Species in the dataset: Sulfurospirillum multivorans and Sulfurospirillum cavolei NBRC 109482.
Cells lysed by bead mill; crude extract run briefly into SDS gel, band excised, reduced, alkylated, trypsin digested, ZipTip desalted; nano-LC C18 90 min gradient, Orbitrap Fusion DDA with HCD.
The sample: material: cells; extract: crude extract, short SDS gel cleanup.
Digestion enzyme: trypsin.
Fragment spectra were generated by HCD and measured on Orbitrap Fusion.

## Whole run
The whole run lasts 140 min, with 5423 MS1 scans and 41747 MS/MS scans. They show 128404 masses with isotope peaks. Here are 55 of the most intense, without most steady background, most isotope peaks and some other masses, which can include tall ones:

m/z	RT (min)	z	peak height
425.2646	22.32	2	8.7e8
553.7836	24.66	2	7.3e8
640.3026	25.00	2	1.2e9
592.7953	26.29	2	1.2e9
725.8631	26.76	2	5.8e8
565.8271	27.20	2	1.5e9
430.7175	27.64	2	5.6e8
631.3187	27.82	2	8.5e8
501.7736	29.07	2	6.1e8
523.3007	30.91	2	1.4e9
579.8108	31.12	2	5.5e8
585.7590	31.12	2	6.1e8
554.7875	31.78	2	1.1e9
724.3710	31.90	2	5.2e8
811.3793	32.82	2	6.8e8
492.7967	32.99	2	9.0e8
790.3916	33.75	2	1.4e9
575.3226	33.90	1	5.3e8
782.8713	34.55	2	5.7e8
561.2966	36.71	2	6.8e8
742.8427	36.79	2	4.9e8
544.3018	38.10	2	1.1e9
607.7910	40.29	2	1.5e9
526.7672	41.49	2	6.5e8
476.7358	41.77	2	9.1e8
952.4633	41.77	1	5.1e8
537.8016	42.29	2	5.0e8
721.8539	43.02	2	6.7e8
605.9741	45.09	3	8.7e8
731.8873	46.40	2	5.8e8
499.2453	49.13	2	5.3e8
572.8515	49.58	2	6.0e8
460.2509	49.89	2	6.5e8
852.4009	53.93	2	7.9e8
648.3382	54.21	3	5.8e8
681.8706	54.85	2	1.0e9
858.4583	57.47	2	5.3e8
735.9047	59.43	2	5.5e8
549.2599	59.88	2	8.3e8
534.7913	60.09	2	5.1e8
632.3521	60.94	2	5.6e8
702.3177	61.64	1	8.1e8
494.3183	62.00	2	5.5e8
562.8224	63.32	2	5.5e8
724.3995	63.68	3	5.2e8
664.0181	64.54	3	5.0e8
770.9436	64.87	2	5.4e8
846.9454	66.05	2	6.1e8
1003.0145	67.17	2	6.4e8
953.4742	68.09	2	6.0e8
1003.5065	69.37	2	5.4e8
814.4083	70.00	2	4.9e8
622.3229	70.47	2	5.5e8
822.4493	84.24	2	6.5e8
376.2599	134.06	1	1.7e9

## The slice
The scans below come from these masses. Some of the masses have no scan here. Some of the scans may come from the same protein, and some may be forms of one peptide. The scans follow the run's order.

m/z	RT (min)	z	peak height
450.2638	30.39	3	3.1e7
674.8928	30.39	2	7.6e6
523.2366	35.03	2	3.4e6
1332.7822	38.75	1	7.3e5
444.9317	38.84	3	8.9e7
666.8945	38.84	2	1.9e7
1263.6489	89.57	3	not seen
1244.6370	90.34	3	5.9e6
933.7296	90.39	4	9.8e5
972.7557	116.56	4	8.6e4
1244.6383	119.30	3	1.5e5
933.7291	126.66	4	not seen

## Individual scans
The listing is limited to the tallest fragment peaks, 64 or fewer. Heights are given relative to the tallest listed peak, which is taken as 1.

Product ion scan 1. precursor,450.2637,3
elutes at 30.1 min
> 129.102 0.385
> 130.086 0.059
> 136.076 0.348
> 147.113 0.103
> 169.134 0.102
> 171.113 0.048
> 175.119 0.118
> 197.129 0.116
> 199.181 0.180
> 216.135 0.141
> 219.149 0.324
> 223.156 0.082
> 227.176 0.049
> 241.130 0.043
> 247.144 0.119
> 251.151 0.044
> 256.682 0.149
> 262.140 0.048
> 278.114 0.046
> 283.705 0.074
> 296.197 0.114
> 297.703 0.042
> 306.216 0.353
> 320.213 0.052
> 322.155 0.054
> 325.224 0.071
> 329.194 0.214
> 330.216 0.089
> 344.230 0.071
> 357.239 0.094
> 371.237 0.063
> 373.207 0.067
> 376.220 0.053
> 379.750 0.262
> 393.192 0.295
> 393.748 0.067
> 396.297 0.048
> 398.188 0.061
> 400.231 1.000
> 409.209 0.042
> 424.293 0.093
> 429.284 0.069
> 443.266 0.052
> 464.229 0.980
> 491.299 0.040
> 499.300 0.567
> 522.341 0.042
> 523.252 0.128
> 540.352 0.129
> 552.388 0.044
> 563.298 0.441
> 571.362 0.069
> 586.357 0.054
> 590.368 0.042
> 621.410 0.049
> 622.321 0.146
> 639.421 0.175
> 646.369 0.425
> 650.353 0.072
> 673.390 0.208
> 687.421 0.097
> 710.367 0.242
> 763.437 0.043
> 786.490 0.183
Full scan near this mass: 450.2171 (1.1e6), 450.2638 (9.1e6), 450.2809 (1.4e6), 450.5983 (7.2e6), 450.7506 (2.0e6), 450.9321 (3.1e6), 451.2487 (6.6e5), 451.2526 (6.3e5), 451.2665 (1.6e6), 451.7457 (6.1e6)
Peaks accounted for: 175.119 y1 +R, 322.155 y2 +M[+15.9949], 393.192 y3 +A, 464.229 y4 +A, 563.298 y5 +V, 710.367 y6 +F, 216.135 b2 +SK, 344.230 b3 +K, 540.352 b5 +PV, 639.421 b6 +V, 320.213 b6²⁺, 786.490 b7 +F, 393.748 b7²⁺, 329.194 y3-CH4SO, 400.231 y4-CH4SO, 499.300 y5-CH4SO, 646.369 y6-CH4SO, 522.341 b5-H2O, 621.410 b6-H2O, 296.197 internal PVV, 325.224 internal KPV, 424.293 internal KPVV, 443.266 internal PVVF
Sequences that fit: {"SKKPVVFVAAM[+15.9949]R": "near certain"}
Protein: L-asparagine amidohydrolase (ansA, A0AA86AQI4)

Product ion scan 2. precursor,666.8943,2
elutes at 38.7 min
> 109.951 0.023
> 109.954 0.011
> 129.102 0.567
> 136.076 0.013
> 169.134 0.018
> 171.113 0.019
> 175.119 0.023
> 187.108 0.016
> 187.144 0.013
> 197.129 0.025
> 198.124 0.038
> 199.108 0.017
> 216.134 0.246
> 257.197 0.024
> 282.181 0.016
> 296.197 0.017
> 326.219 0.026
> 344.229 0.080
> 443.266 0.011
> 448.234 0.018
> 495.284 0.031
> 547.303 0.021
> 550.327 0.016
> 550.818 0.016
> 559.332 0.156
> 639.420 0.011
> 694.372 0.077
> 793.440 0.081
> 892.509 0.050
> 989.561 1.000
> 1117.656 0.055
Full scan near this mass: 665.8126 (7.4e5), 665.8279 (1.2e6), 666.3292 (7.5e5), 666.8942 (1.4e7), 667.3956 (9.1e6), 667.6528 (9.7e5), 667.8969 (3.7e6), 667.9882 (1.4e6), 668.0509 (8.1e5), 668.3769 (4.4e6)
Against scan 1, the neutral mass is about 16.00 Da lighter. The peaks in common include that scan's b2, b3, b6 and y1. Shifted by that mass: scan 1's y4 to 448.234, y5 to 547.303, y6 to 694.372.
Peaks accounted for: 175.119 y1 +R, 448.234 y4 +AAM, 547.303 y5 +V, 694.372 y6 +F, 793.440 y7 +V, 892.509 y8 +V, 989.561 y9 +P, 495.284 y9²⁺, 1117.656 y10 +K, 559.332 y10²⁺, 216.134 b2 +SK, 344.229 b3 +K, 639.420 b6 +PVV, 550.818 y10-NH3²⁺, 198.124 b2-H2O, 199.108 b2-NH3, 326.219 b3-H2O, 169.134 internal PV-CO, 171.113 internal VA, 197.129 internal PV, 257.197 internal KK, 296.197 internal PVV, 443.266 internal PVVF
Sequences that fit: {"SKKPVVFVAAMR": "near certain"}
Protein: L-asparagine amidohydrolase (ansA, A0AA86AQI4)

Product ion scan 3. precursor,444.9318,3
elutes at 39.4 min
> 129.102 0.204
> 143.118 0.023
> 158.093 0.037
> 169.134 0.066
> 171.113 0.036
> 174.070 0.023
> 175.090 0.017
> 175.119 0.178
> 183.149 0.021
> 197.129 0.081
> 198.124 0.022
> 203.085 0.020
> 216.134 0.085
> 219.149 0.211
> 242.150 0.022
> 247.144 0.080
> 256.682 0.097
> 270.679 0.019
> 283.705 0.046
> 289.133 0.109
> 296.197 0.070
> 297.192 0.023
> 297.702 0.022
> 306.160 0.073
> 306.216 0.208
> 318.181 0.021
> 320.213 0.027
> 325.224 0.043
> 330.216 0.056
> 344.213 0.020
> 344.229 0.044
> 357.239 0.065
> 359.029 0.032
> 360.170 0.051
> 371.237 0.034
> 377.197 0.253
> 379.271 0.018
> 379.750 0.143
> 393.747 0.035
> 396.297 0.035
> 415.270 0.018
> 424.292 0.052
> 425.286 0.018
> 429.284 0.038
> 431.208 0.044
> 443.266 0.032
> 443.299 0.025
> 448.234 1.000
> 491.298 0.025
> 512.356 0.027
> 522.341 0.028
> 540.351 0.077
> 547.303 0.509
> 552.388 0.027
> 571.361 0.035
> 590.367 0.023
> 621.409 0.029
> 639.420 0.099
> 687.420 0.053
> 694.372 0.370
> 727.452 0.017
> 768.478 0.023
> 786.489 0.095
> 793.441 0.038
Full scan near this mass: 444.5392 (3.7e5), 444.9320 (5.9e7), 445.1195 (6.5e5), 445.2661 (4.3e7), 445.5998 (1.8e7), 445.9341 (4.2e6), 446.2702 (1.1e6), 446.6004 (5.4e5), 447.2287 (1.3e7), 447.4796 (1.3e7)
Same neutral mass as scan 2, in a different charge state. Recurring here: scan 2's b2, b3, b6, y1, y4, y5, y6 and y7.
Peaks accounted for: 175.119 y1 +R, 306.160 y2 +M, 377.197 y3 +A, 448.234 y4 +A, 547.303 y5 +V, 694.372 y6 +F, 793.441 y7 +V, 216.134 b2 +SK, 344.229 b3 +K, 540.351 b5 +PV, 270.679 b5²⁺, 639.420 b6 +V, 320.213 b6²⁺, 786.489 b7 +F, 393.747 b7²⁺, 158.093 y1-NH3, 289.133 y2-NH3, 360.170 y3-NH3, 431.208 y4-NH3, 198.124 b2-H2O, 522.341 b5-H2O, 621.409 b6-H2O, 768.478 b7-H2O, 512.356 a5, 143.118 internal VA-CO, 169.134 internal PV-CO, 171.113 internal VA, 175.090 internal AM-CO, 197.129 internal PV, 203.085 internal AM, 219.149 internal VF-CO, 242.150 internal VAA, 247.144 internal VF, 296.197 internal PVV, 318.181 internal FVA, 325.224 internal KPV, 424.292 internal KPVV, 443.266 internal PVVF
Sequences that fit: {"SKKPVVFVAAMR": "near certain"}
Protein: L-asparagine amidohydrolase (ansA, A0AA86AQI4)

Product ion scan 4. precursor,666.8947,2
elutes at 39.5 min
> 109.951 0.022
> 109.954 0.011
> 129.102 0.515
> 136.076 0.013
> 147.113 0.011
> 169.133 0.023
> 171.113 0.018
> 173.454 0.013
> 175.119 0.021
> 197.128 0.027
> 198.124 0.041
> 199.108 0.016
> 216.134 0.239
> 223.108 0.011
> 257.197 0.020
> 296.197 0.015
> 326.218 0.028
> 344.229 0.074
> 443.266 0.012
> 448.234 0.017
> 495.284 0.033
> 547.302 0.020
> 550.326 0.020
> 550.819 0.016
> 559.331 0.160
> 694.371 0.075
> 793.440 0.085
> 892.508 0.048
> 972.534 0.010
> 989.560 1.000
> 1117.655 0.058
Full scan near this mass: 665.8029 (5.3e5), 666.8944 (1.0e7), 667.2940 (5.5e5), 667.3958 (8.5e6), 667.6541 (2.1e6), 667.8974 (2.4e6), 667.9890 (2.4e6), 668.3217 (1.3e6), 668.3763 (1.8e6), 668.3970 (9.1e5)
The same precursor as scan 2. Shared peaks include that scan's y5, y6, y7, y8, y9, y9²⁺, y10 and y10²⁺.
Peaks accounted for: 175.119 y1 +R, 448.234 y4 +AAM, 547.302 y5 +V, 694.371 y6 +F, 793.440 y7 +V, 892.508 y8 +V, 989.560 y9 +P, 495.284 y9²⁺, 1117.655 y10 +K, 559.331 y10²⁺, 216.134 b2 +SK, 344.229 b3 +K, 972.534 y9-NH3, 550.819 y10-NH3²⁺, 198.124 b2-H2O, 199.108 b2-NH3, 326.218 b3-H2O, 169.133 internal PV-CO, 171.113 internal VA, 197.128 internal PV, 257.197 internal KK, 296.197 internal PVV, 443.266 internal PVVF
Sequences that fit: {"SKKPVVFVAAMR": "near certain"}
Protein: L-asparagine amidohydrolase (ansA, A0AA86AQI4)

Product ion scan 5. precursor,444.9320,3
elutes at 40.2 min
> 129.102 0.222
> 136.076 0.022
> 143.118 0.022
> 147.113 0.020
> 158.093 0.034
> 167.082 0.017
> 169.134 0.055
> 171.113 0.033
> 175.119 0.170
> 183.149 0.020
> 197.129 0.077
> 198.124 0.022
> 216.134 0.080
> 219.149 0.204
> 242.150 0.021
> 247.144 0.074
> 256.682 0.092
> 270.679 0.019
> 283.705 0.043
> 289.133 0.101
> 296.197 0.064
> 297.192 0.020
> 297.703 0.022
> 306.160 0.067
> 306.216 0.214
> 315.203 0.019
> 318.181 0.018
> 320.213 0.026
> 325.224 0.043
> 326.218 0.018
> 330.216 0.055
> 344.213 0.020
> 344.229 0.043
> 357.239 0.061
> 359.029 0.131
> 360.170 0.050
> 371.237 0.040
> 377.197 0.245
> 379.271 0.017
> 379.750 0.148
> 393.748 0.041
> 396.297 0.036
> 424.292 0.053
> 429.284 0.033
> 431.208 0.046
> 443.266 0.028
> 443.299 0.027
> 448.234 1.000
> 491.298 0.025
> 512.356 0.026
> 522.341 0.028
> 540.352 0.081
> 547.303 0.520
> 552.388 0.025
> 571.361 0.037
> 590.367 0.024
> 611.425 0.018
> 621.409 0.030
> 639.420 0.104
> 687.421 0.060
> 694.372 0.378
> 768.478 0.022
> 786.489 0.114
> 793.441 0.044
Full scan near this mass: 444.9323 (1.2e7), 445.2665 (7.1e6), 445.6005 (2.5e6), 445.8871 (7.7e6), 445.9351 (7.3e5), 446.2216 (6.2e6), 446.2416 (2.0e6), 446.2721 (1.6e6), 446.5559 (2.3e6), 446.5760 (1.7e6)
Same neutral mass as scan 2, at another charge, but 2 min later. The peaks in common include that scan's b2, b3, b6, y1, y4, y5, y6 and y7.
Peaks accounted for: 175.119 y1 +R, 306.160 y2 +M, 377.197 y3 +A, 448.234 y4 +A, 547.303 y5 +V, 694.372 y6 +F, 793.441 y7 +V, 216.134 b2 +SK, 344.229 b3 +K, 540.352 b5 +PV, 270.679 b5²⁺, 639.420 b6 +V, 320.213 b6²⁺, 786.489 b7 +F, 393.748 b7²⁺, 158.093 y1-NH3, 289.133 y2-NH3, 360.170 y3-NH3, 431.208 y4-NH3, 198.124 b2-H2O, 326.218 b3-H2O, 522.341 b5-H2O, 621.409 b6-H2O, 768.478 b7-H2O, 512.356 a5, 611.425 a6, 143.118 internal VA-CO, 169.134 internal PV-CO, 171.113 internal VA, 197.129 internal PV, 219.149 internal VF-CO, 242.150 internal VAA, 247.144 internal VF, 296.197 internal PVV, 318.181 internal FVA, 325.224 internal KPV, 424.292 internal KPVV, 443.266 internal PVVF
Sequences that fit: {"SKKPVVFVAAMR": "near certain"}
Protein: L-asparagine amidohydrolase (ansA, A0AA86AQI4)

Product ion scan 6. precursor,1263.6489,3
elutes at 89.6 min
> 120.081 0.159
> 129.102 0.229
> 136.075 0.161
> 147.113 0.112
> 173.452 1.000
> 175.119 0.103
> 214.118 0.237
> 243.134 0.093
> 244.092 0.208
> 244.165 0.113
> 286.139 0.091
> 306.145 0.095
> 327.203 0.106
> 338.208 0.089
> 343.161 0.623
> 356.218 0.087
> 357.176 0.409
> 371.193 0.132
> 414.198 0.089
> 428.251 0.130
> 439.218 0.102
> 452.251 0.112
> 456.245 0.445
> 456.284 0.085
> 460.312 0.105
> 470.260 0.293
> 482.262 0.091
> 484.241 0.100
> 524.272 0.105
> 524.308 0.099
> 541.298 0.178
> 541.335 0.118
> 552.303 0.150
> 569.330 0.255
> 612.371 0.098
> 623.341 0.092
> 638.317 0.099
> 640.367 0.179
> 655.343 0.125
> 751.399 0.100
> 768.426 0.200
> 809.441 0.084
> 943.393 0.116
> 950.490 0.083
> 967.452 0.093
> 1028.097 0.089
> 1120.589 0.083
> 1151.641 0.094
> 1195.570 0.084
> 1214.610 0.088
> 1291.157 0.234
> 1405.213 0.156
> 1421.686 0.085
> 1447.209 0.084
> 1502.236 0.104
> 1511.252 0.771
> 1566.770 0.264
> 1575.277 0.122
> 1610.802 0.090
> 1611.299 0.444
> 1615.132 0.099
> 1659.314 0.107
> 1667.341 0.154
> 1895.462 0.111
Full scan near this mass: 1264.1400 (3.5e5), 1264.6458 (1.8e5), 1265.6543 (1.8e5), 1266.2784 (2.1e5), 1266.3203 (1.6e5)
Peaks accounted for: 147.113 y1 +K, 460.312 y4 +LTV, 1291.157 y23²⁺, 1405.213 y25²⁺ +ID, 1511.252 y27²⁺ +PD, 1575.277 y28²⁺ +Q, 1610.802 y29²⁺ +A, 1667.341 y30²⁺ +L, 214.118 b2 +VN, 343.161 b3 +E, 456.245 b4 +L, 569.330 b5 +L, 640.367 b6 +A, 768.426 b7 +Q, 129.102 y1-H2O, 1502.236 y27-H2O²⁺, 1566.770 y28-NH3²⁺, 439.218 b4-NH3, 552.303 b5-NH3, 623.341 b6-NH3, 751.399 b7-NH3, 428.251 a4, 541.335 a5, 612.371 a6, 243.134 internal EL, 244.092 internal NE, 286.139 internal IDG, 338.208 internal ELL-H2O, 356.218 internal ELL, 357.176 internal NEL, 371.193 internal DGVV, 470.260 internal NELL, 120.081 immonium F, 136.075 immonium Y
Sequences that fit: {"VNELLAQPDIDGVVITH[+57.0215]GTDTVEETSYFLDLTVK": "long shot"}
Protein: L-asparagine amidohydrolase (ansA, A0AA86AQI4), if the peptide is right

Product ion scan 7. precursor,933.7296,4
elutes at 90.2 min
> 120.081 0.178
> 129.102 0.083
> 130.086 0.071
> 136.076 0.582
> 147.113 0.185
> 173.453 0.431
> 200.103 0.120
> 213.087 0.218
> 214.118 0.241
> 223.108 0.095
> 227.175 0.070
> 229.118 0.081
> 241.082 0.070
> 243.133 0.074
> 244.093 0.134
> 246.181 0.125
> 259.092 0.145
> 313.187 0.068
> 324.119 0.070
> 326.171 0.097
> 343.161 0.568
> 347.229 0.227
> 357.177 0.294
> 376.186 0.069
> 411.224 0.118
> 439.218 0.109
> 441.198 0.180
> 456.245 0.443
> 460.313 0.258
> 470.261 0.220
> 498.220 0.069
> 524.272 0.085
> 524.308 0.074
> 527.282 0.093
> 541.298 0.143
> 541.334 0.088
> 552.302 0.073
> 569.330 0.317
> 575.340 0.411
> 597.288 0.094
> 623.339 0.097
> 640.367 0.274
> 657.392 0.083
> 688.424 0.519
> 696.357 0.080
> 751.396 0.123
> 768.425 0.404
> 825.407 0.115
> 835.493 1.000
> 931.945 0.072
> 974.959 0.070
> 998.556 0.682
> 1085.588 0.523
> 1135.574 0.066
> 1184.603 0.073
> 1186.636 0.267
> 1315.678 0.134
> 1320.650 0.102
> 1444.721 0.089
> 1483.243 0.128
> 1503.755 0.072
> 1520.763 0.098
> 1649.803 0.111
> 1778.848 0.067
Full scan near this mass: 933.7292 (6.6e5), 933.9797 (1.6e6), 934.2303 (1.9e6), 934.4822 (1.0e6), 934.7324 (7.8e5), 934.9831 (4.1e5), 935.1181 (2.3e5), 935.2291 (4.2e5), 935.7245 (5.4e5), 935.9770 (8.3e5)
Peaks accounted for: 147.113 y1 +K, 246.181 y2 +V, 347.229 y3 +T, 460.313 y4 +L, 575.340 y5 +D, 688.424 y6 +L, 835.493 y7 +F, 998.556 y8 +Y, 1085.588 y9 +S, 1186.636 y10 +T, 1315.678 y11 +E, 1444.721 y12 +E, 1184.603 y21²⁺, 214.118 b2 +VN, 343.161 b3 +E, 456.245 b4 +L, 569.330 b5 +L, 640.367 b6 +A, 768.425 b7 +Q, 129.102 y1-H2O, 130.086 y1-NH3, 439.218 b4-NH3, 552.302 b5-NH3, 623.339 b6-NH3, 751.396 b7-NH3, 541.334 a5, 200.103 internal AQ, 213.087 internal PD, 227.175 internal LL, 229.118 internal DI, 241.082 internal EE-H2O, 243.133 internal EL, 244.093 internal NE, 259.092 internal EE, 313.187 internal LAQ, 326.171 internal PDI, 357.177 internal NEL, 376.186 internal FLD, 441.198 internal PDID, 470.261 internal NELL, 498.220 internal PDIDG, 597.288 internal PDIDGV, 120.081 immonium F, 136.076 immonium Y
Sequences that fit: {"VNELLAQPDIDGVVITHGTDTVEETSYFLDLTVK": "near certain"}
Protein: L-asparagine amidohydrolase (ansA, A0AA86AQI4)

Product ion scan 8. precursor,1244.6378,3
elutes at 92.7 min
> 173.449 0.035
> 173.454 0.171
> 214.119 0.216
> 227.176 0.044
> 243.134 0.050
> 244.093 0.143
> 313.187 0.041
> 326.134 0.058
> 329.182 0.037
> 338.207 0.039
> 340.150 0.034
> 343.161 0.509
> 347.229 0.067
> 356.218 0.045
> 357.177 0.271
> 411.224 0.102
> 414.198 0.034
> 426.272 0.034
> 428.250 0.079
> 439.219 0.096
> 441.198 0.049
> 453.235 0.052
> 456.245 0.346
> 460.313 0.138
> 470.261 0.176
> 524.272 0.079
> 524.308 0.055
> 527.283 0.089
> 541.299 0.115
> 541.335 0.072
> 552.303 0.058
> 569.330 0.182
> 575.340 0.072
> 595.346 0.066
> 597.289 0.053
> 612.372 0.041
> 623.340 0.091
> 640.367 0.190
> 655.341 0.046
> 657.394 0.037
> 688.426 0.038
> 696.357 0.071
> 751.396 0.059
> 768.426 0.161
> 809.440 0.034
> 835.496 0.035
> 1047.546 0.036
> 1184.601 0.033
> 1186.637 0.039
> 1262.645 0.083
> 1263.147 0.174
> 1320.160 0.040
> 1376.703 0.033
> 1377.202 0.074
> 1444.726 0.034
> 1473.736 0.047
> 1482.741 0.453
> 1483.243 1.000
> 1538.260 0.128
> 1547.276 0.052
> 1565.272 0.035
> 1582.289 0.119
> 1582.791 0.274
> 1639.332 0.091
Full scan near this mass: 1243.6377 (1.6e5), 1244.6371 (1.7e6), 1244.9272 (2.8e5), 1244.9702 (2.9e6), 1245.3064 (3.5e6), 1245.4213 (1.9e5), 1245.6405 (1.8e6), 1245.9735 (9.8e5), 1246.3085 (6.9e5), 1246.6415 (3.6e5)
The same neutral mass as scan 7, at another charge, but 2 min later. Recurring here: that scan's y3, y4, y5, y6, y7, y10, y12 and y21²⁺.
Peaks accounted for: 347.229 y3 +TVK, 460.313 y4 +L, 575.340 y5 +D, 688.426 y6 +L, 835.496 y7 +F, 1186.637 y10 +TSY, 1444.726 y12 +EE, 1184.601 y21²⁺, 1262.645 y23²⁺ +GV, 1320.160 y24²⁺ +D, 1376.703 y25²⁺ +I, 1482.741 y27²⁺ +PD, 1582.289 y29²⁺ +AQ, 214.119 b2 +VN, 343.161 b3 +E, 456.245 b4 +L, 569.330 b5 +L, 640.367 b6 +A, 768.426 b7 +Q, 1473.736 y27-H2O²⁺, 1538.260 y28-NH3²⁺, 326.134 b3-NH3, 439.219 b4-NH3, 552.303 b5-NH3, 623.340 b6-NH3, 751.396 b7-NH3, 428.250 a4, 541.335 a5, 612.372 a6, 227.176 internal LL, 243.134 internal EL, 244.093 internal NE, 313.187 internal LAQ, 338.207 internal ELL-H2O, 356.218 internal ELL, 357.177 internal NEL, 426.272 internal LLAQ, 441.198 internal PDID, 470.261 internal NELL, 597.289 internal PDIDGV, 1263.147 y23²⁺+i, 1377.202 y25²⁺+i, 1483.243 y27²⁺+i, 1582.791 y29²⁺+i
Sequences that fit: {"VNELLAQPDIDGVVITHGTDTVEETSYFLDLTVK": "near certain"}
Protein: L-asparagine amidohydrolase (ansA, A0AA86AQI4)

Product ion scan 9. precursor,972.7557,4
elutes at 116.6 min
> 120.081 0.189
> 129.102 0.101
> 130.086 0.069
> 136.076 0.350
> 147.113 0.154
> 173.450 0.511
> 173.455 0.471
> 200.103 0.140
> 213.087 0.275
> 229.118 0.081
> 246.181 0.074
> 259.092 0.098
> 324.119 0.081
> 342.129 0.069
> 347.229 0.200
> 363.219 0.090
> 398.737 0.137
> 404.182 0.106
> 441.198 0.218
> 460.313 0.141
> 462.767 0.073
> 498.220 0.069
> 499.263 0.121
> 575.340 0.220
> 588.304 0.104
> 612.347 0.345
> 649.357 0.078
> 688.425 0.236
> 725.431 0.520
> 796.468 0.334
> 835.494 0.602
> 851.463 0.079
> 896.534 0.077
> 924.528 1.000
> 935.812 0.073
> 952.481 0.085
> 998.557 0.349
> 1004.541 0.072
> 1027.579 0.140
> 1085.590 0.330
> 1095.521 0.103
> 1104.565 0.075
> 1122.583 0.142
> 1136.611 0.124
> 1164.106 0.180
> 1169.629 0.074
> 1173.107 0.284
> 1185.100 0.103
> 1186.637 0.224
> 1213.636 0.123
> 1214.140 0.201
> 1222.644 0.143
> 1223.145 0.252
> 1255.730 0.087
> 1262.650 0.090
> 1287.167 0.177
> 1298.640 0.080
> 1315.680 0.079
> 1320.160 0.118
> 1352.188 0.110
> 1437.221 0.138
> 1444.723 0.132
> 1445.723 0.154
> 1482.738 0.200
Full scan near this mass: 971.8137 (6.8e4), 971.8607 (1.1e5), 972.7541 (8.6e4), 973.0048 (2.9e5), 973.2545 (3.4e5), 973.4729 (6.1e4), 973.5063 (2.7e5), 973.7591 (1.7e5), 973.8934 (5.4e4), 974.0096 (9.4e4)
Relative to scan 8, this peptide measures about 156.10 Da heavier. The peaks in common include that scan's y5, y6, y7, y10, y12, y23²⁺, y24²⁺ and y27²⁺. Shifted by that mass: scan 8's b3 to 499.263 (b4 here), b4 to 612.347 (b5 here), b5 to 725.431 (b6 here), b6 to 796.468 (b7 here), b7 to 924.528 (b8 here).
Peaks accounted for: 147.113 y1 +K, 246.181 y2 +V, 347.229 y3 +T, 460.313 y4 +L, 575.340 y5 +D, 688.425 y6 +L, 835.494 y7 +F, 998.557 y8 +Y, 1085.590 y9 +S, 1186.637 y10 +T, 1315.680 y11 +E, 1444.723 y12 +E, 1262.650 y23²⁺, 1320.160 y24²⁺ +D, 1482.738 y27²⁺ +PDI, 499.263 b4, 612.347 b5 +L, 725.431 b6 +L, 363.219 b6²⁺, 796.468 b7 +A, 398.737 b7²⁺, 924.528 b8 +Q, 462.767 b8²⁺, 1136.611 b10 +PD, 1122.583 b21²⁺, 1173.107 b22²⁺ +T, 1222.644 b23²⁺ +V, 1287.167 b24²⁺ +E, 1445.723 b27²⁺ +ETS, 129.102 y1-H2O, 130.086 y1-NH3, 120.081 b2-NH3²⁺, 1164.106 b22-H2O²⁺, 1213.636 b23-H2O²⁺, 1214.140 b23-NH3²⁺, 1437.221 b27-NH3²⁺, 896.534 a8, 200.103 internal AQ, 213.087 internal PD, 229.118 internal DI, 259.092 internal EE, 441.198 internal PDID, 498.220 internal PDIDG, 136.076 immonium Y, 1223.145 b23²⁺+i
Sequences that fit: {"RVNELLAQPDIDGVVITHGTDTVEETSYFLDLTVK": "near certain"}
Protein: L-asparagine amidohydrolase (ansA, A0AA86AQI4)

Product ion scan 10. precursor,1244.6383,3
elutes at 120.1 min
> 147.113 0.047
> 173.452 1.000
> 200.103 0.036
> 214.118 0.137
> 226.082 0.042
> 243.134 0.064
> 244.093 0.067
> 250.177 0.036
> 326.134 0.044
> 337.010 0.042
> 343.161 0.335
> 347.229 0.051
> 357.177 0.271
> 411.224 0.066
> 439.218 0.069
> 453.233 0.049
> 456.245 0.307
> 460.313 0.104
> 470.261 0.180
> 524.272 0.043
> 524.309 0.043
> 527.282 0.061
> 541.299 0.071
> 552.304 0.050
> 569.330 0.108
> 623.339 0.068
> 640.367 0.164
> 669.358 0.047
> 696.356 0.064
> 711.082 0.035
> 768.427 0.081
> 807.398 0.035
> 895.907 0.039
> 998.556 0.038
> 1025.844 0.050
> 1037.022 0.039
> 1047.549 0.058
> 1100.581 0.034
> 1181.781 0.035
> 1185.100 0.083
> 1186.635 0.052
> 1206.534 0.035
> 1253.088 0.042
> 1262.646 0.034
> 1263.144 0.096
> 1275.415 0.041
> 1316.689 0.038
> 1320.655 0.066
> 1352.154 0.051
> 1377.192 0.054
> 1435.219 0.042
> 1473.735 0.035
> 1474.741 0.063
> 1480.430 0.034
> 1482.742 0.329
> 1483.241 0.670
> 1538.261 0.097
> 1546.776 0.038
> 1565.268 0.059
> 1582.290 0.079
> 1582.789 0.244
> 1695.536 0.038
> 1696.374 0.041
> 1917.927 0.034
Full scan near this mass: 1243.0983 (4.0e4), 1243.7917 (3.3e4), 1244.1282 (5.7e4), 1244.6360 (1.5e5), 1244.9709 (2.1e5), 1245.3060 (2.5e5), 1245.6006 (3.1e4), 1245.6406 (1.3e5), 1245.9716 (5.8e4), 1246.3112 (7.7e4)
Same precursor as scan 8, but 27 min later. Recurring here: scan 8's b6, b7, y3, y4, y10, y23²⁺, y27²⁺ and y29²⁺.
Peaks accounted for: 147.113 y1 +K, 347.229 y3 +TV, 460.313 y4 +L, 998.556 y8, 1186.635 y10 +TS, 1917.927 y17, 1262.646 y23²⁺, 1482.742 y27²⁺, 1546.776 y28²⁺ +Q, 1582.290 y29²⁺ +A, 214.118 b2 +VN, 343.161 b3 +E, 456.245 b4 +L, 569.330 b5 +L, 640.367 b6 +A, 768.427 b7 +Q, 1473.735 y27-H2O²⁺, 1538.261 y28-NH3²⁺, 326.134 b3-NH3, 439.218 b4-NH3, 552.304 b5-NH3, 623.339 b6-NH3, 357.177 internal NEL, 470.261 internal NELL, 1263.144 y23²⁺+i, 1483.241 y27²⁺+i, 1582.789 y29²⁺+i
Sequences that fit: {"VNELLAQPDIDGVVITHGTDTVEETSYFLDLTVK": "very likely"}
Protein: L-asparagine amidohydrolase (ansA, A0AA86AQI4)

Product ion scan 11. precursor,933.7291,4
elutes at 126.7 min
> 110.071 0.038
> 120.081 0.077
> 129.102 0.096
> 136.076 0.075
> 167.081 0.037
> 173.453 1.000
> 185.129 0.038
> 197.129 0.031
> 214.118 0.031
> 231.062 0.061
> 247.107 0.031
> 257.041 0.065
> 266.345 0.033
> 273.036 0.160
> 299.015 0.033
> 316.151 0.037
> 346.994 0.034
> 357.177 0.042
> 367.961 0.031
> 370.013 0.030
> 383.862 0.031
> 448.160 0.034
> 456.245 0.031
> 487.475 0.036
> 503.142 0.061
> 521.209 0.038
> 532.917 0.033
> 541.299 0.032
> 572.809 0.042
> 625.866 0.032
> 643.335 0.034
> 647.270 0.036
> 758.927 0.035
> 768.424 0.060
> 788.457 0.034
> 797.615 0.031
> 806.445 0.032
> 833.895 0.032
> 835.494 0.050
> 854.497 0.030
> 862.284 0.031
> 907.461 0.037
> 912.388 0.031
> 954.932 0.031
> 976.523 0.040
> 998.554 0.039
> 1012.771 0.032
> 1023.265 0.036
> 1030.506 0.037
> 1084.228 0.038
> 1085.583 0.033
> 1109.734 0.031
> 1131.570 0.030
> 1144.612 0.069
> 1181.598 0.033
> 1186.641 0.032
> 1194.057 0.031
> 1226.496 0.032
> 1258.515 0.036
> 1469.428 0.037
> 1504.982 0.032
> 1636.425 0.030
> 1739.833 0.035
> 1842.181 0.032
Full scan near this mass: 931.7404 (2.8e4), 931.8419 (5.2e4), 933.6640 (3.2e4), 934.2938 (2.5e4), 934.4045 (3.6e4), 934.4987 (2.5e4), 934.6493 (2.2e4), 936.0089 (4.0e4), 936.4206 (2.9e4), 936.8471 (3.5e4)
The same precursor as scan 7, but 36 min later. Shared peaks include scan 7's b2, b4, b7, y7, y8, y9 and y10.
Peaks accounted for: 835.494 y7, 998.554 y8 +Y, 1085.583 y9 +S, 1186.641 y10 +T, 214.118 b2 +VN, 456.245 b4 +EL, 768.424 b7 +LAQ, 129.102 y1-H2O, 110.071 immonium H, 120.081 immonium F, 136.076 immonium Y
Sequences that fit: {"VNELLAQPDIDGVVITHGTDTVEETSYFLDLTVK": "toss-up"}
Protein: L-asparagine amidohydrolase (ansA, A0AA86AQI4), if the peptide is right

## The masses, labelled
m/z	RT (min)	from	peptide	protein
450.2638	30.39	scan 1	SKKPVVFVAAM[+15.9949]R	ansA
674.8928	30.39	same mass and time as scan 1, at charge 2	SKKPVVFVAAM[+15.9949]R	ansA
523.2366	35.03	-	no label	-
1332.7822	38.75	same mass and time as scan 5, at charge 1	SKKPVVFVAAMR	ansA
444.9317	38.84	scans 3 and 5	SKKPVVFVAAMR	ansA
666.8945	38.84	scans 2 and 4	SKKPVVFVAAMR	ansA
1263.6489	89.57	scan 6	VNELLAQPDIDGVVITH[+57.0215]GTDTVEETSYFLDLTVK (only a guess)	ansA, if the peptide is right
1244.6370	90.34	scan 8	VNELLAQPDIDGVVITHGTDTVEETSYFLDLTVK	ansA
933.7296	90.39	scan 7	VNELLAQPDIDGVVITHGTDTVEETSYFLDLTVK	ansA
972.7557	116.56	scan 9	RVNELLAQPDIDGVVITHGTDTVEETSYFLDLTVK	ansA
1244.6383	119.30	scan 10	VNELLAQPDIDGVVITHGTDTVEETSYFLDLTVK	ansA
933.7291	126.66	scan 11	VNELLAQPDIDGVVITHGTDTVEETSYFLDLTVK (uncertain)	ansA, if the peptide is right

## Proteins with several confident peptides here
- Scans 1, 2, 3, 4, 5, 7, 8, 9 and 10: 3 peptides of L-asparagine amidohydrolase (ansA, A0AA86AQI4). These scans cover residues 92-138 of its 348 residues. Scans 6 and 11 may belong here too.